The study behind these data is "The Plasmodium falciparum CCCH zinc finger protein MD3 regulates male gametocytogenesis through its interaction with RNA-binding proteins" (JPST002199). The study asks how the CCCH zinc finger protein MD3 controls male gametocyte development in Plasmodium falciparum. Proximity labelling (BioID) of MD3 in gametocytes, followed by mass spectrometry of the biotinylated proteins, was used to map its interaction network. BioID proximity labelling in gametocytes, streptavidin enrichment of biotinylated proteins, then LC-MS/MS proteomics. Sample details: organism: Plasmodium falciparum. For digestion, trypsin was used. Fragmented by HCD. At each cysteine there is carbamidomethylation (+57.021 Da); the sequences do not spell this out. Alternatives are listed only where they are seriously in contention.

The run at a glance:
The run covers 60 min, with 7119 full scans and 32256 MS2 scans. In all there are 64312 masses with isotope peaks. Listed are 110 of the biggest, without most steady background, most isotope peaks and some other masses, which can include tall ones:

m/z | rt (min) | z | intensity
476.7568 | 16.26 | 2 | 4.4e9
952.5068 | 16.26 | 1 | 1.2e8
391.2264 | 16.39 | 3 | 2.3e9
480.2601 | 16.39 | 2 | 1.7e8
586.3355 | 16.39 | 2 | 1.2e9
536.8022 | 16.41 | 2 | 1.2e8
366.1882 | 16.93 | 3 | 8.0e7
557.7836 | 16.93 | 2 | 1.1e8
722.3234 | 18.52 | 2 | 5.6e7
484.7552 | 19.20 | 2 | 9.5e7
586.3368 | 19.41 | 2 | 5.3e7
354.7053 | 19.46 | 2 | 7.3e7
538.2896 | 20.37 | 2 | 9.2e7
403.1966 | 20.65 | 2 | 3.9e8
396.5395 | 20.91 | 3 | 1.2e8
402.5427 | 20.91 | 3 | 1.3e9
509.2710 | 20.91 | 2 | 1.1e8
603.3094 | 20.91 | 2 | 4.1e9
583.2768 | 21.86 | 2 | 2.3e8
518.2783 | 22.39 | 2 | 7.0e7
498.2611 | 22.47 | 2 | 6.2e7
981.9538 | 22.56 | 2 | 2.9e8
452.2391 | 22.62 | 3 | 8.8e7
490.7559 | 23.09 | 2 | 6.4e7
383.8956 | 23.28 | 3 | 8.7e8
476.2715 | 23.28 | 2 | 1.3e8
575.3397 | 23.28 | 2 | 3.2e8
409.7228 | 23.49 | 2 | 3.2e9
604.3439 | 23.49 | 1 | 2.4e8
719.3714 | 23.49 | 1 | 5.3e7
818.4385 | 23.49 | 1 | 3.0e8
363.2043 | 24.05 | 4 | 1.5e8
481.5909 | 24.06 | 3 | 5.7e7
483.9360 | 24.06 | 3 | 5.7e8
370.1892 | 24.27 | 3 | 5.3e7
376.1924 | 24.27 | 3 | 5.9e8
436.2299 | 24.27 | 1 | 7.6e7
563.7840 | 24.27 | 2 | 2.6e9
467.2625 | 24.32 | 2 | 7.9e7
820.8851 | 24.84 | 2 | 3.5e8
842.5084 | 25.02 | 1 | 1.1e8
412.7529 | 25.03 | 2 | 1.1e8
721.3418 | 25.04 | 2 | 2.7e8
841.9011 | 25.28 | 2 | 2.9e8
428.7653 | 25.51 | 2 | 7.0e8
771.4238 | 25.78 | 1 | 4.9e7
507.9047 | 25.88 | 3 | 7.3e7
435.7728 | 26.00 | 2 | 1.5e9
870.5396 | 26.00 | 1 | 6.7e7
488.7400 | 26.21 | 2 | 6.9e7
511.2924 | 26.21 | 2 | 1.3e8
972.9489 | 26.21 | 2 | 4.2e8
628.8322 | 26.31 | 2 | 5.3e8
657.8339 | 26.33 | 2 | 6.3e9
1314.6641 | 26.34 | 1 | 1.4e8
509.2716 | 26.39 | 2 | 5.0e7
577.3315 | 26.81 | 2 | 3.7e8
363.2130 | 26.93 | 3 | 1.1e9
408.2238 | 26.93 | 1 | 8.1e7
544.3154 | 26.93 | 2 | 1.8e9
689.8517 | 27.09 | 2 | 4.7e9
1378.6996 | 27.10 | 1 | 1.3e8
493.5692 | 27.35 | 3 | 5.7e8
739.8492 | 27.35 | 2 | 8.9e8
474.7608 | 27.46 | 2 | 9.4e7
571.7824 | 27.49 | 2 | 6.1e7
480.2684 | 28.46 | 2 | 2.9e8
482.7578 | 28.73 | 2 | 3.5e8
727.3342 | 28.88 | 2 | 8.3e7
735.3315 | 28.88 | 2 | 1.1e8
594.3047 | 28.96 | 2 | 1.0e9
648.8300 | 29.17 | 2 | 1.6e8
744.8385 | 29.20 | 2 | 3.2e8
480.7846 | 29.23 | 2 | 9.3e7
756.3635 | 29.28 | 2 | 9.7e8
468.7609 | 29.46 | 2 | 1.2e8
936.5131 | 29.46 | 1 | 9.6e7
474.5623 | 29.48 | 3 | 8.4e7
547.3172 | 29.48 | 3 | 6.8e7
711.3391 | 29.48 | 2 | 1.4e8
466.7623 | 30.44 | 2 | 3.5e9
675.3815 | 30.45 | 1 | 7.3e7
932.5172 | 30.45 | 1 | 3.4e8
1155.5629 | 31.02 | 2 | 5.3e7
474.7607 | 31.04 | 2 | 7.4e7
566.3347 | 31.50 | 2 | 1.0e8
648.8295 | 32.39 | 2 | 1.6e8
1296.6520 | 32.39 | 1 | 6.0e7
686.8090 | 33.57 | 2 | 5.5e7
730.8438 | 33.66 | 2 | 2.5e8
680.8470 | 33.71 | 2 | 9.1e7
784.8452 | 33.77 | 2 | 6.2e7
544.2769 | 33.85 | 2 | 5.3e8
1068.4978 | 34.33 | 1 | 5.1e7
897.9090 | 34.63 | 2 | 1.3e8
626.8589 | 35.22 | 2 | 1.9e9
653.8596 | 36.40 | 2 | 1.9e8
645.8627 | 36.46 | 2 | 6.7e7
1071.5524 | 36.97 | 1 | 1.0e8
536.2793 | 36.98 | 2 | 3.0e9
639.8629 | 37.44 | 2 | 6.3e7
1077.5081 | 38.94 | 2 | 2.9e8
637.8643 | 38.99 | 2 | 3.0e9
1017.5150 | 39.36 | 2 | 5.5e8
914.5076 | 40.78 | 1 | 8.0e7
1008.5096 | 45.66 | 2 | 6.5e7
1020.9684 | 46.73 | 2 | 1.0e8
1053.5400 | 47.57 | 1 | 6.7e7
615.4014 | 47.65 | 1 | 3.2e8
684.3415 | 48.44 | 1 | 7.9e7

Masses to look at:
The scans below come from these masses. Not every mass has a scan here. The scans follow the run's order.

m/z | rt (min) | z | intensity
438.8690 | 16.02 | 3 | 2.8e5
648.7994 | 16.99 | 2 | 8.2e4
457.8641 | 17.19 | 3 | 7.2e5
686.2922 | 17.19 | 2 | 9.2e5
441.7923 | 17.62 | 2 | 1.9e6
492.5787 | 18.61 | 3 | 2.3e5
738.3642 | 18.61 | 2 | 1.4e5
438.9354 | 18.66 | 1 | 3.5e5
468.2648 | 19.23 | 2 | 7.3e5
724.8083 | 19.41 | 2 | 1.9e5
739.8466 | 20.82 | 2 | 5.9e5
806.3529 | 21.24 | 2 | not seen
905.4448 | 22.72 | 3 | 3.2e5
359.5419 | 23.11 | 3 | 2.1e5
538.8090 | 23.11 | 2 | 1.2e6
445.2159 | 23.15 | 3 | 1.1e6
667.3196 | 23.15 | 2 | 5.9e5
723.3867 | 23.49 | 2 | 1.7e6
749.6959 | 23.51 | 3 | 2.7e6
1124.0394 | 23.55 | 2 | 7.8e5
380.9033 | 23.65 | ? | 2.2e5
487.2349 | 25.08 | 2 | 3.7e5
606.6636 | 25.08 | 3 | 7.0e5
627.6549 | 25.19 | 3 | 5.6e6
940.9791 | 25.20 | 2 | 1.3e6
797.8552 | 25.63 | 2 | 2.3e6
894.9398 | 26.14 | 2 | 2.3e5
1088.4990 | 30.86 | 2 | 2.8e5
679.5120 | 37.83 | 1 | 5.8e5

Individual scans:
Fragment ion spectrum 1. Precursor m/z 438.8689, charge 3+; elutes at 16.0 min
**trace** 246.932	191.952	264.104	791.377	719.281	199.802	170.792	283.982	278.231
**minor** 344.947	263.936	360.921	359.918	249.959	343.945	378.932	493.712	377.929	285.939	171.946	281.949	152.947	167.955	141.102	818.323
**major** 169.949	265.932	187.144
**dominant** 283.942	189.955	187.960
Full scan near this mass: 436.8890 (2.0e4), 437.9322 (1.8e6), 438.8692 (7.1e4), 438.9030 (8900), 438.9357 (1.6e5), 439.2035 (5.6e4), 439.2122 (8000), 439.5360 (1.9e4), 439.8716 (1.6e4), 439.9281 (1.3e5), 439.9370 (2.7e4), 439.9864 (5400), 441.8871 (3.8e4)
Annotated peaks: none
Putative peptide: no peptide assigned

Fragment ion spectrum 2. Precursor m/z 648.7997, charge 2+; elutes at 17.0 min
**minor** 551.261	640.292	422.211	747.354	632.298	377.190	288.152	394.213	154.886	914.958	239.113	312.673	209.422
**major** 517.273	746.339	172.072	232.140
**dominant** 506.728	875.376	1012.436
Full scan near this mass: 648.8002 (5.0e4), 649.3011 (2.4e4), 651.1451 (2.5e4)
Annotated peaks:
232.140	y2+
517.273	y5+
632.298	y6+
746.339	y7+
875.376	y8+
1012.436	y9+
506.728	y9++
172.072	b2+
422.211	b4+
551.261	b5+
640.292	precursor-NH3++
Putative peptide: GNIHENDGVEGR
Estimated probability: 99%
Other possibilities: nothing close

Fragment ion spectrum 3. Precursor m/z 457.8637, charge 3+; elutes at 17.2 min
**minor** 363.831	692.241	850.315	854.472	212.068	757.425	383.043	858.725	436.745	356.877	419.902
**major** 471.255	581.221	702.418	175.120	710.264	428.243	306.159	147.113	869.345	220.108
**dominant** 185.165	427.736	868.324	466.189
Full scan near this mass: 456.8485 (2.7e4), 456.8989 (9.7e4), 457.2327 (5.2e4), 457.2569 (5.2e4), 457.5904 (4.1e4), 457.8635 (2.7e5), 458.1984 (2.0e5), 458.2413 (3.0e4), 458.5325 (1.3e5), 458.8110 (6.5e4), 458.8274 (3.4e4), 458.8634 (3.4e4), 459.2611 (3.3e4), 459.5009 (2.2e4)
Annotated peaks:
175.120	y1+
306.159	y2+
466.189	y3+
581.221	y4+
710.264	y5+
868.324	y7+
692.241	y5-H2O+
850.315	y7-H2O+
212.068	b2-NH3+
Putative peptide: NNFKSAEDCMR
Estimated probability: 99%
Other possibilities: nothing close

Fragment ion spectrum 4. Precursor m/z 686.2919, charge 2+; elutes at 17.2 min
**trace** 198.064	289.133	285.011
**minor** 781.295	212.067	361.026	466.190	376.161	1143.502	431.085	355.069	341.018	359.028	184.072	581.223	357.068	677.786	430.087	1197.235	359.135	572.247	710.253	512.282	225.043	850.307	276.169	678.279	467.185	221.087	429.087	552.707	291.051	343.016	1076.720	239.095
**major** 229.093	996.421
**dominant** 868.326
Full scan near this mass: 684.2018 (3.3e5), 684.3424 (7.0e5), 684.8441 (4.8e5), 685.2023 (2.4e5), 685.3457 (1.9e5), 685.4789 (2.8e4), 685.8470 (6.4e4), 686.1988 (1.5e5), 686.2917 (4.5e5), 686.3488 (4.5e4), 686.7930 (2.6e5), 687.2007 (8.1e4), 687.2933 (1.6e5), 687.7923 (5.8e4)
Same neutral mass as scan 3, at another charge and at about the same time. The peaks in common include scan 3's y3+, y4+, y5+ and y7+.
Annotated peaks:
466.190	y3+
581.223	y4+
710.253	y5+
781.295	y6+
868.326	y7+
996.421	y8+
1143.502	y9+
572.247	y9++
229.093	b2+
376.161	b3+
289.133	y2-NH3+
850.307	y7-H2O+
212.067	b2-NH3+
359.135	b3-NH3+
677.786	precursor-NH3++
276.169	int. FK
Putative peptide: NNFKSAEDCMR
Estimated probability: 99%
Other possibilities: nothing close

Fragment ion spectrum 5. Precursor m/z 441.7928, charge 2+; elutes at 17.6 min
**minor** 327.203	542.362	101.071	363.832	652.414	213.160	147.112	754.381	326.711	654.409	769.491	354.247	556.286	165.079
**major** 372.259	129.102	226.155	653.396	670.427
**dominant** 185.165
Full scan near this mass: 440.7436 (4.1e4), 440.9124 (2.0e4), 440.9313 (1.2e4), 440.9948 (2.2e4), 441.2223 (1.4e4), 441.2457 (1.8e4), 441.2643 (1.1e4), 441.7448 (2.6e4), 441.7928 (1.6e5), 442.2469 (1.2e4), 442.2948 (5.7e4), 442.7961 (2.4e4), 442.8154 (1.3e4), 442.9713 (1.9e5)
Annotated peaks:
147.112	y1+
372.259	y3+
542.362	y5+
670.427	y6+
769.491	y7+
213.160	b2+
129.102	y1-H2O+
354.247	y3-H2O+
653.396	y6-NH3+
327.203	y6-NH3++
185.165	a2+
226.155	int. PK
101.071	imm Q
Putative peptide: LVQGLPKK
Estimated probability: 99%
Other possibilities: nothing close

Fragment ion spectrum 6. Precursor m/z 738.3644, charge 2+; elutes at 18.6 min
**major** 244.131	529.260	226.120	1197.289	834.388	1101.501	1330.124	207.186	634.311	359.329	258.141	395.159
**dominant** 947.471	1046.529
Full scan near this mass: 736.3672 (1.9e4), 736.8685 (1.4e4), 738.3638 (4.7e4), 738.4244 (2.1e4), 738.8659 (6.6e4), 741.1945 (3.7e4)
Annotated peaks:
834.388	y7+
947.471	y8+
1046.529	y9+
529.260	b5+
1101.501	b10+
258.141	y2-H2O+
244.131	int. DK
Putative peptide: ADDKVLSNEEVEK
Estimated probability: 90%
Other possibilities: nothing close

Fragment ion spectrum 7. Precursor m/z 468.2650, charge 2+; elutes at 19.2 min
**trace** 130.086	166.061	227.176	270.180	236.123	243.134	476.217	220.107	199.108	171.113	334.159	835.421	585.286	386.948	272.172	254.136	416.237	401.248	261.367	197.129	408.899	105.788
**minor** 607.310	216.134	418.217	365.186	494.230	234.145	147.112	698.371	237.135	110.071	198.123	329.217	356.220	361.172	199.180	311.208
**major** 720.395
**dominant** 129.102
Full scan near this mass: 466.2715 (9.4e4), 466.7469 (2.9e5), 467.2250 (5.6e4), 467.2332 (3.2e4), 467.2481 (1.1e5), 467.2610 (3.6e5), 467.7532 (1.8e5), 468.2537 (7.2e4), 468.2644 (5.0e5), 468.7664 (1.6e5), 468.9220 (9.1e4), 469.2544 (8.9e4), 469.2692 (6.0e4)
Annotated peaks:
147.112	y1+
234.145	y2+
365.186	y3+
494.230	y4+
607.310	y5+
720.395	y6+
216.134	b2+
329.217	b3+
129.102	y1-H2O+
130.086	y1-NH3+
476.217	y4-H2O+
416.237	y7-NH3++
198.123	b2-H2O+
199.108	b2-NH3+
311.208	b3-H2O+
199.180	int. LI-CO
227.176	int. LI
243.134	int. IE
356.220	int. LIE
Putative peptide: SKLIEMSK
Estimated probability: 99%
Other possibilities: nothing close

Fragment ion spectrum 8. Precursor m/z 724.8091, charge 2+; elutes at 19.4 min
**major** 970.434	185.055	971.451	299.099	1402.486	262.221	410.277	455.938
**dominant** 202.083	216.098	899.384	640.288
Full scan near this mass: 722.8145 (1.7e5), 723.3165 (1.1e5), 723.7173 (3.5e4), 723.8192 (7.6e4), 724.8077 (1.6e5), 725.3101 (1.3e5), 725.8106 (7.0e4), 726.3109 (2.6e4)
Annotated peaks:
640.288	y5+
899.384	y7+
970.434	y8+
202.083	b2+
185.055	b2-NH3+
299.099	b3-NH3+
216.098	int. QS
Putative peptide: SNNYAMQSYENK
Estimated probability: 90%
Other possibilities: nothing close

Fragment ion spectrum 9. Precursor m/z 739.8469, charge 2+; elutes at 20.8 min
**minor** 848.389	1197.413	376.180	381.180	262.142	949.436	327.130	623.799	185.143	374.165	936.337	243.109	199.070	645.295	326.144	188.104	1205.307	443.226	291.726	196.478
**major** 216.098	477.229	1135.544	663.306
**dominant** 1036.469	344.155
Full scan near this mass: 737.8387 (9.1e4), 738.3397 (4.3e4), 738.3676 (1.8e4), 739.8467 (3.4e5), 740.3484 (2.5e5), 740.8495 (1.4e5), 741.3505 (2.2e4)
Annotated peaks:
262.142	y2+
376.180	y3+
477.229	y4+
663.306	y5+
848.389	y7+
949.436	y8+
1036.469	y9+
1135.544	y10+
216.098	b2+
344.155	b3+
443.226	b4+
645.295	y5-H2O+
199.070	b2-NH3+
326.144	b3-H2O+
327.130	b3-NH3+
188.104	a2+
243.109	int. NQ
374.165	int. STNA
Putative peptide: TNQVSTNAWTNDK
Estimated probability: 99%
Other possibilities: nothing close

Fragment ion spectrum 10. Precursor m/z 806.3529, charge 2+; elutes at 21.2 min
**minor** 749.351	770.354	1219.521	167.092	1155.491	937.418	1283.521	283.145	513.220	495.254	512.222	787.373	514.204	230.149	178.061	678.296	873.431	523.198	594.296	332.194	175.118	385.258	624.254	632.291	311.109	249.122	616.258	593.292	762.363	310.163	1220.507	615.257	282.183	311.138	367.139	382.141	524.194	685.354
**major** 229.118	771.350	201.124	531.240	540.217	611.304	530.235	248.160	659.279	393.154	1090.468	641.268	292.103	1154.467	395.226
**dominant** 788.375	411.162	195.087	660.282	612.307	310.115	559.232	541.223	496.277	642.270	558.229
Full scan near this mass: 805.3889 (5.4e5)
Annotated peaks:
175.118	y1+
385.258	y3+
749.351	y6+
937.418	y8+
1154.467	y10+
1283.521	y11+
642.270	y11++
229.118	b2+
873.431	y8-CH4SO+
540.217	y9-H2O++
1219.521	y11-CH4SO+
201.124	a2+
Putative peptide: EVVEGCSTGM[Oxidation]CPLR selected as M+1
Estimated probability: 98%
Other possibilities: nothing close

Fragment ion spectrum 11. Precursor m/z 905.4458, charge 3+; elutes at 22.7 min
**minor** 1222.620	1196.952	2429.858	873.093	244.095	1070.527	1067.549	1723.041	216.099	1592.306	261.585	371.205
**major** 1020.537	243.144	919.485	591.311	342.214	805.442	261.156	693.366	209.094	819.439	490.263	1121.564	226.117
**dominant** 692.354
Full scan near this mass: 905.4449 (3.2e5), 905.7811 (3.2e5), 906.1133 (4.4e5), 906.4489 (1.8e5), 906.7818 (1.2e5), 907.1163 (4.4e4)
Annotated peaks:
261.156	y2+
490.263	y4+
591.311	y5+
692.354	y6+
805.442	y7+
919.485	y8+
1020.537	y9+
1121.564	y10+
1222.620	y11+
243.144	b2+
342.214	b3+
819.439	b7+
371.205	y3-H2O+
226.117	b2-NH3+
216.099	int. NT
244.095	int. NE
Putative peptide: NKVSYNLNTTNENTTTNITTTQNK
Estimated probability: 99%
Other possibilities: nothing close

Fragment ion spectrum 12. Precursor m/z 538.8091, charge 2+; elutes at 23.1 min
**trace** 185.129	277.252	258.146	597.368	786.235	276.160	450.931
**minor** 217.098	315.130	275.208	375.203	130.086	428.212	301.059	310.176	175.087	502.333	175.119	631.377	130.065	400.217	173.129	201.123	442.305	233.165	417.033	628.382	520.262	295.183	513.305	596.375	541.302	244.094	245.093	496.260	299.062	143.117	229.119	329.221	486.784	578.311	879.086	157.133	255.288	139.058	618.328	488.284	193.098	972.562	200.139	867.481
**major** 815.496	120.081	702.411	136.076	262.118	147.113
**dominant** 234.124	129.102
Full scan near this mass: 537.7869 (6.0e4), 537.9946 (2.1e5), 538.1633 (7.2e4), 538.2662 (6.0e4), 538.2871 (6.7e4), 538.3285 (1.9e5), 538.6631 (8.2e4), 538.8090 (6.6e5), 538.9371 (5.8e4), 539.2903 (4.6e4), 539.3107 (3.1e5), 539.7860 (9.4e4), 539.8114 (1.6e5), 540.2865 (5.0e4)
Annotated peaks:
147.113	y1+
275.208	y2+
502.333	y4+
631.377	y5+
702.411	y6+
815.496	y7+
262.118	b2+
375.203	b3+
129.102	y1-H2O+
130.086	y1-NH3+
245.093	b2-NH3+
234.124	a2+
157.133	int. LA-CO
185.129	int. LA
244.094	int. EN
315.130	int. AEN
428.212	int. LAEN
120.081	imm F
Putative peptide: NFLAENIKK
Estimated probability: 99%
Other possibilities: nothing close

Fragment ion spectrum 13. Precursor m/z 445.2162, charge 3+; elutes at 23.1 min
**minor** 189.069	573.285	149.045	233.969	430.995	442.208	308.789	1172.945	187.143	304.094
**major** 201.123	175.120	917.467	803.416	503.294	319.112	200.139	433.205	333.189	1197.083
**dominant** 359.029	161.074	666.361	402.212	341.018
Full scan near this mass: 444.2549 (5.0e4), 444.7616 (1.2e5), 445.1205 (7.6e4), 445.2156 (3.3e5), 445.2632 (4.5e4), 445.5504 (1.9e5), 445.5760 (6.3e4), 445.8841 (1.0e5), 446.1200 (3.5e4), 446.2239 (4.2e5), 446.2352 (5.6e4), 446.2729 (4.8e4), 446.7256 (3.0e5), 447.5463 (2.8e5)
Annotated peaks:
175.120	y1+
503.294	y4+
666.361	y5+
803.416	y6+
402.212	y6++
917.467	y7+
573.285	y9++
189.069	b2+
304.094	b3+
161.074	a2+
Putative peptide: GMDINHYNTIR
Estimated probability: 99%
Other possibilities: nothing close

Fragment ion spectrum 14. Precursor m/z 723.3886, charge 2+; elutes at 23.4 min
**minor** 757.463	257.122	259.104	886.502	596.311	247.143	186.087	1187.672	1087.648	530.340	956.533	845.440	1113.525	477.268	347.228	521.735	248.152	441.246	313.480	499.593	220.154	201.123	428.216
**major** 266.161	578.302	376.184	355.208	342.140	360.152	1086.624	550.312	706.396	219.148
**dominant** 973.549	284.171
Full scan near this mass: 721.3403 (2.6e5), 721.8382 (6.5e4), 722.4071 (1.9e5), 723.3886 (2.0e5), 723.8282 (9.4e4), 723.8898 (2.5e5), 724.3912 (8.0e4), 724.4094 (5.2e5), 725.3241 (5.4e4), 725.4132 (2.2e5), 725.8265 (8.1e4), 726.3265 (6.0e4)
Annotated peaks:
530.340	y4+
757.463	y6+
886.502	y7+
973.549	y8+
1086.624	y9+
1187.672	y10+
259.104	b3+
360.152	b4+
956.533	y8-NH3+
342.140	b4-H2O+
Putative peptide: SGNTLSENLNLRK
Estimated probability: 99%
Other possibilities: nothing close

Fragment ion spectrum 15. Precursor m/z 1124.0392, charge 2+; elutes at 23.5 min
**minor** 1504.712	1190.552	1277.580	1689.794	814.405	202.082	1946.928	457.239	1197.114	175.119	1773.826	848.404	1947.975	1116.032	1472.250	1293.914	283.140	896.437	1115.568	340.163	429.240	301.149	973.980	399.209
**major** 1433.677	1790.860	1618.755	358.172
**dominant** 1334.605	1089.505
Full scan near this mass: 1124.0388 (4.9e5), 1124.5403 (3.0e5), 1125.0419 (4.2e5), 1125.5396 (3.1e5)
Annotated peaks:
175.119	y1+
399.209	y3+
848.404	y7+
1089.505	y10+
1190.552	y11+
1277.580	y12+
1334.605	y13+
1433.677	y14+
1504.712	y15+
1618.755	y16+
1689.794	y17+
1946.928	y20+
202.082	b2+
301.149	b3+
358.172	b4+
457.239	b5+
814.405	b9+
1773.826	y18-NH3+
283.140	b3-H2O+
340.163	b4-H2O+
896.437	b10-NH3+
Putative peptide: NSVGVTANAVGSTPGSSNTFSHR
Estimated probability: 99%
Other possibilities: nothing close

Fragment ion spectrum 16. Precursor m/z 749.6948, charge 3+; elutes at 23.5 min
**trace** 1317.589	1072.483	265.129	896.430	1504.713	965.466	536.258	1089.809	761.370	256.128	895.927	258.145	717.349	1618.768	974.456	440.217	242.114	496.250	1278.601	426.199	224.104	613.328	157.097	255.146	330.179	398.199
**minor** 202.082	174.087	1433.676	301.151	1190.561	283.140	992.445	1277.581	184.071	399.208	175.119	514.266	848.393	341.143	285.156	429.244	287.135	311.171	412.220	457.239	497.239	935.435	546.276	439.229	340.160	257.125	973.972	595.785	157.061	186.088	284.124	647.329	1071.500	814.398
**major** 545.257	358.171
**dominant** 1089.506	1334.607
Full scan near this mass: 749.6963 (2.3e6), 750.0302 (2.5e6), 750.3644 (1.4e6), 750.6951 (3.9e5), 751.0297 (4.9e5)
The same neutral mass as scan 15, in a different charge state and at about the same time. Shared peaks include that scan's y7+, y10+, y11+, y12+, y13+, y14+, y15+ and y16+.
Annotated peaks:
175.119	y1+
399.208	y3+
546.276	y4+
647.329	y5+
761.370	y6+
848.393	y7+
935.435	y8+
992.445	y9+
1089.506	y10+
545.257	y10++
1190.561	y11+
595.785	y11++
1277.581	y12+
1334.607	y13+
1433.676	y14+
717.349	y14++
1504.713	y15+
1618.768	y16+
895.927	y18++
973.972	y20++
202.082	b2+
301.151	b3+
358.171	b4+
457.239	b5+
814.398	b9+
265.129	y4-NH3++
974.456	y9-H2O+
1071.500	y10-H2O+
1072.483	y10-NH3+
536.258	y10-H2O++
1317.589	y13-NH3+
965.466	y20-NH3++
184.071	b2-H2O+
283.140	b3-H2O+
284.124	b3-NH3+
340.160	b4-H2O+
341.143	b4-NH3+
439.229	b5-H2O+
440.217	b5-NH3+
896.430	b10-NH3+
174.087	a2+
330.179	a4+
429.244	a5+
157.097	int. VG
186.088	int. AN
224.104	int. PGS-H2O
242.114	int. PGS
256.128	int. TPG
257.125	int. ANA
258.145	int. GVT
285.156	int. NAV
287.135	int. TAN
Putative peptide: NSVGVTANAVGSTPGSSNTFSHR
Estimated probability: 99%
Other possibilities: nothing close

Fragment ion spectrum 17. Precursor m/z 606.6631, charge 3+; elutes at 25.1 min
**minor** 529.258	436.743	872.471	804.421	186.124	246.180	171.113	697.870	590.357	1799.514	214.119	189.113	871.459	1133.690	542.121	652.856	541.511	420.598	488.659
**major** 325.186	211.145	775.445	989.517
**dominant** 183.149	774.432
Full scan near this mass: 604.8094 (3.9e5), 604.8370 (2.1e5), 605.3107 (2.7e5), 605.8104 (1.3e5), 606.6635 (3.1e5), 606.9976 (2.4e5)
Annotated peaks:
246.180	y2+
590.357	y6+
774.432	y8+
989.517	y10+
697.870	y13++
804.421	y15++
211.145	b2+
325.186	b3+
183.149	a2+
171.113	int. GL
186.124	int. NV-CO
214.119	int. NV
529.258	int. PSSSGL
Putative peptide: PLNVNYKNTPSSSGLVK
Estimated probability: 90%
Other possibilities: nothing close

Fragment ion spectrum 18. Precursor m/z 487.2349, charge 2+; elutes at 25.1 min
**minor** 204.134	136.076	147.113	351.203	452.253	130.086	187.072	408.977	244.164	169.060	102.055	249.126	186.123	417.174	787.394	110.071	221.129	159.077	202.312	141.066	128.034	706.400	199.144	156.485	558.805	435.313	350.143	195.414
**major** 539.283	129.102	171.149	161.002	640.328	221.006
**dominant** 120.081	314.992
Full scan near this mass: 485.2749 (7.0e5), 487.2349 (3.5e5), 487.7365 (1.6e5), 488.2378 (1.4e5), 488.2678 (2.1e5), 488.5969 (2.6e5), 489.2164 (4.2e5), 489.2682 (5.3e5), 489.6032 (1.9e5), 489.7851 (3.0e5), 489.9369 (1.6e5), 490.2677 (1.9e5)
Annotated peaks:
147.113	y1+
204.134	y2+
351.203	y3+
452.253	y4+
539.283	y5+
640.328	y6+
787.394	y7+
187.072	b2+
129.102	y1-H2O+
130.086	y1-NH3+
186.123	y2-H2O+
169.060	b2-H2O+
417.174	b4-H2O+
102.055	a1+
159.077	a2+
221.129	int. FT-CO
249.126	int. FT
120.081	imm F
Putative peptide: EGFTSTFGK
Estimated probability: 99%
Other possibilities: nothing close

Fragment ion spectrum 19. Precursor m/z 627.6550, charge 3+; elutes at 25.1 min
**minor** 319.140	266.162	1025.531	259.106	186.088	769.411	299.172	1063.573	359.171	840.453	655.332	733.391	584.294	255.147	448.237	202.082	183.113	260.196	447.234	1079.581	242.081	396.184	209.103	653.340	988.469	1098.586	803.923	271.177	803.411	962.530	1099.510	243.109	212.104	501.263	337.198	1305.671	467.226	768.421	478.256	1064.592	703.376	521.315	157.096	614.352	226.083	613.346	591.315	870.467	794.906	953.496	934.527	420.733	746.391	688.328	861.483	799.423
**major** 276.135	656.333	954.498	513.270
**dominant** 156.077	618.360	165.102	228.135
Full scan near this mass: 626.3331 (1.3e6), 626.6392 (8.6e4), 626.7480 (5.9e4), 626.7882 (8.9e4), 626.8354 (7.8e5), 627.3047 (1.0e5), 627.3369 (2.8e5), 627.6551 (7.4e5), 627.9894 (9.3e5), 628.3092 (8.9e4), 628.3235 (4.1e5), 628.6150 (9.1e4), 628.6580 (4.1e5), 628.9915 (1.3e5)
Annotated peaks:
260.196	y2+
521.315	y4+
618.360	y5+
733.391	y6+
861.483	y7+
962.530	y8+
1063.573	y9+
1305.671	y11+
653.340	y11++
746.391	y13++
803.411	y14++
276.135	b2+
794.906	y14-NH3++
259.106	b2-NH3+
359.171	int. PNF
Putative peptide: FQNSVNQTTKDPNFLK
Estimated probability: 99%
Other possibilities: nothing close

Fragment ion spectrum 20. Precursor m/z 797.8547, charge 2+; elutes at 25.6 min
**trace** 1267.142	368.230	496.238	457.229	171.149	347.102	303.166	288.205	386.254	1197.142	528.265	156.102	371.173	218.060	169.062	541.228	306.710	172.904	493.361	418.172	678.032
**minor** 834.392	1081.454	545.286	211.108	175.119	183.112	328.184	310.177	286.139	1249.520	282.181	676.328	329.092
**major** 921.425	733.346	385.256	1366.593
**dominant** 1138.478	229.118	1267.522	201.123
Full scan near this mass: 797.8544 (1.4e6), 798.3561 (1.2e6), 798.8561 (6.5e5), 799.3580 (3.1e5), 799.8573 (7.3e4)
Annotated peaks:
175.119	y1+
288.205	y2+
385.256	y3+
545.286	y4+
676.328	y5+
733.346	y6+
834.392	y7+
921.425	y8+
1081.454	y9+
541.228	y9++
1138.478	y10+
1267.522	y11+
1366.593	y12+
229.118	b2+
328.184	b3+
457.229	b4+
368.230	y3-NH3+
528.265	y4-NH3+
1249.520	y11-H2O+
211.108	b2-H2O+
310.177	b3-H2O+
496.238	b5-H2O+
201.123	a2+
218.060	int. GC
286.139	int. VEG
329.092	int. EGC-H2O
347.102	int. EGC
371.173	int. CPL
Putative peptide: EVVEGCSTGMCPLR
Estimated probability: 99%
Other possibilities: nothing close

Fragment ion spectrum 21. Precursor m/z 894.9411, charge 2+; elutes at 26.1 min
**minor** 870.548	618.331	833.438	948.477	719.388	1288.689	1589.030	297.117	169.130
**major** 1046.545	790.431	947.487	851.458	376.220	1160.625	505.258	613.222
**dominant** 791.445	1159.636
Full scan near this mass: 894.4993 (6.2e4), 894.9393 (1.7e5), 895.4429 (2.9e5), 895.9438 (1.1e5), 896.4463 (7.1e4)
Annotated peaks:
376.220	y4+
505.258	y5+
719.388	y7+
833.438	y8+
947.487	y9+
1046.545	y10+
1159.636	y11+
1288.689	y12+
613.222	b7-NH3+
Putative peptide: GAGSNNEIVNNTLEGATK
Estimated probability: 90%
Other possibilities: nothing close

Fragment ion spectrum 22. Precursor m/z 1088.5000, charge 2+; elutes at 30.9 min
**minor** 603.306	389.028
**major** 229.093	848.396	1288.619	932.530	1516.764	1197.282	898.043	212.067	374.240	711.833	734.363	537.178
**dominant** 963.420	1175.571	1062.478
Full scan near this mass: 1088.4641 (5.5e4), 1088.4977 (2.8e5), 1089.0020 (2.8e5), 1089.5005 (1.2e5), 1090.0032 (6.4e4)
Annotated peaks:
374.240	y3+
603.306	y5+
734.363	y6+
848.396	y7+
963.420	y8+
1062.478	y9+
1175.571	y10+
1516.764	y13+
229.093	b2+
212.067	b2-NH3+
Putative peptide: NNSTNENNILVDNMNDNLK
Estimated probability: 99%
Other possibilities: nothing close

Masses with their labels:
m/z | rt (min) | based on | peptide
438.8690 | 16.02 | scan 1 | not assigned
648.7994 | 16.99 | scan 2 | GNIHENDGVEGR
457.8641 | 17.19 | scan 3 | NNFKSAEDCMR
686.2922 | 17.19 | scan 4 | NNFKSAEDCMR
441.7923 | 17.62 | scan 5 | LVQGLPKK
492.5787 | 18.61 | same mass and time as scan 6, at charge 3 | ADDKVLSNEEVEK
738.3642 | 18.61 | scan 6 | ADDKVLSNEEVEK
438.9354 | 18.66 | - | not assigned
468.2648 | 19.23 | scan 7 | SKLIEMSK
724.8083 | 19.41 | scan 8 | SNNYAMQSYENK
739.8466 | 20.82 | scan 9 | TNQVSTNAWTNDK
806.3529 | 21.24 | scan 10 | EVVEGCSTGM[Oxidation]CPLR selected as M+1
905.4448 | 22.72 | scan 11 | NKVSYNLNTTNENTTTNITTTQNK
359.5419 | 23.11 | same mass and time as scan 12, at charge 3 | NFLAENIKK
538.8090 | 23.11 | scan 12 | NFLAENIKK
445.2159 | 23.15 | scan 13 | GMDINHYNTIR
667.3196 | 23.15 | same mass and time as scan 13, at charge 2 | GMDINHYNTIR
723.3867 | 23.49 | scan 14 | SGNTLSENLNLRK
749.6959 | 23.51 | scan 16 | NSVGVTANAVGSTPGSSNTFSHR
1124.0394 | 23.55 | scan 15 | NSVGVTANAVGSTPGSSNTFSHR
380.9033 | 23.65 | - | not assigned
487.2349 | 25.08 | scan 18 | EGFTSTFGK
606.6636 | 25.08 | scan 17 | PLNVNYKNTPSSSGLVK
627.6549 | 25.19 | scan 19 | FQNSVNQTTKDPNFLK
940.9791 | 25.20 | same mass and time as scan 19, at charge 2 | FQNSVNQTTKDPNFLK
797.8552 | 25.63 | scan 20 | EVVEGCSTGMCPLR
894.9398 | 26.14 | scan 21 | GAGSNNEIVNNTLEGATK
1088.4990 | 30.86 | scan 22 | NNSTNENNILVDNMNDNLK
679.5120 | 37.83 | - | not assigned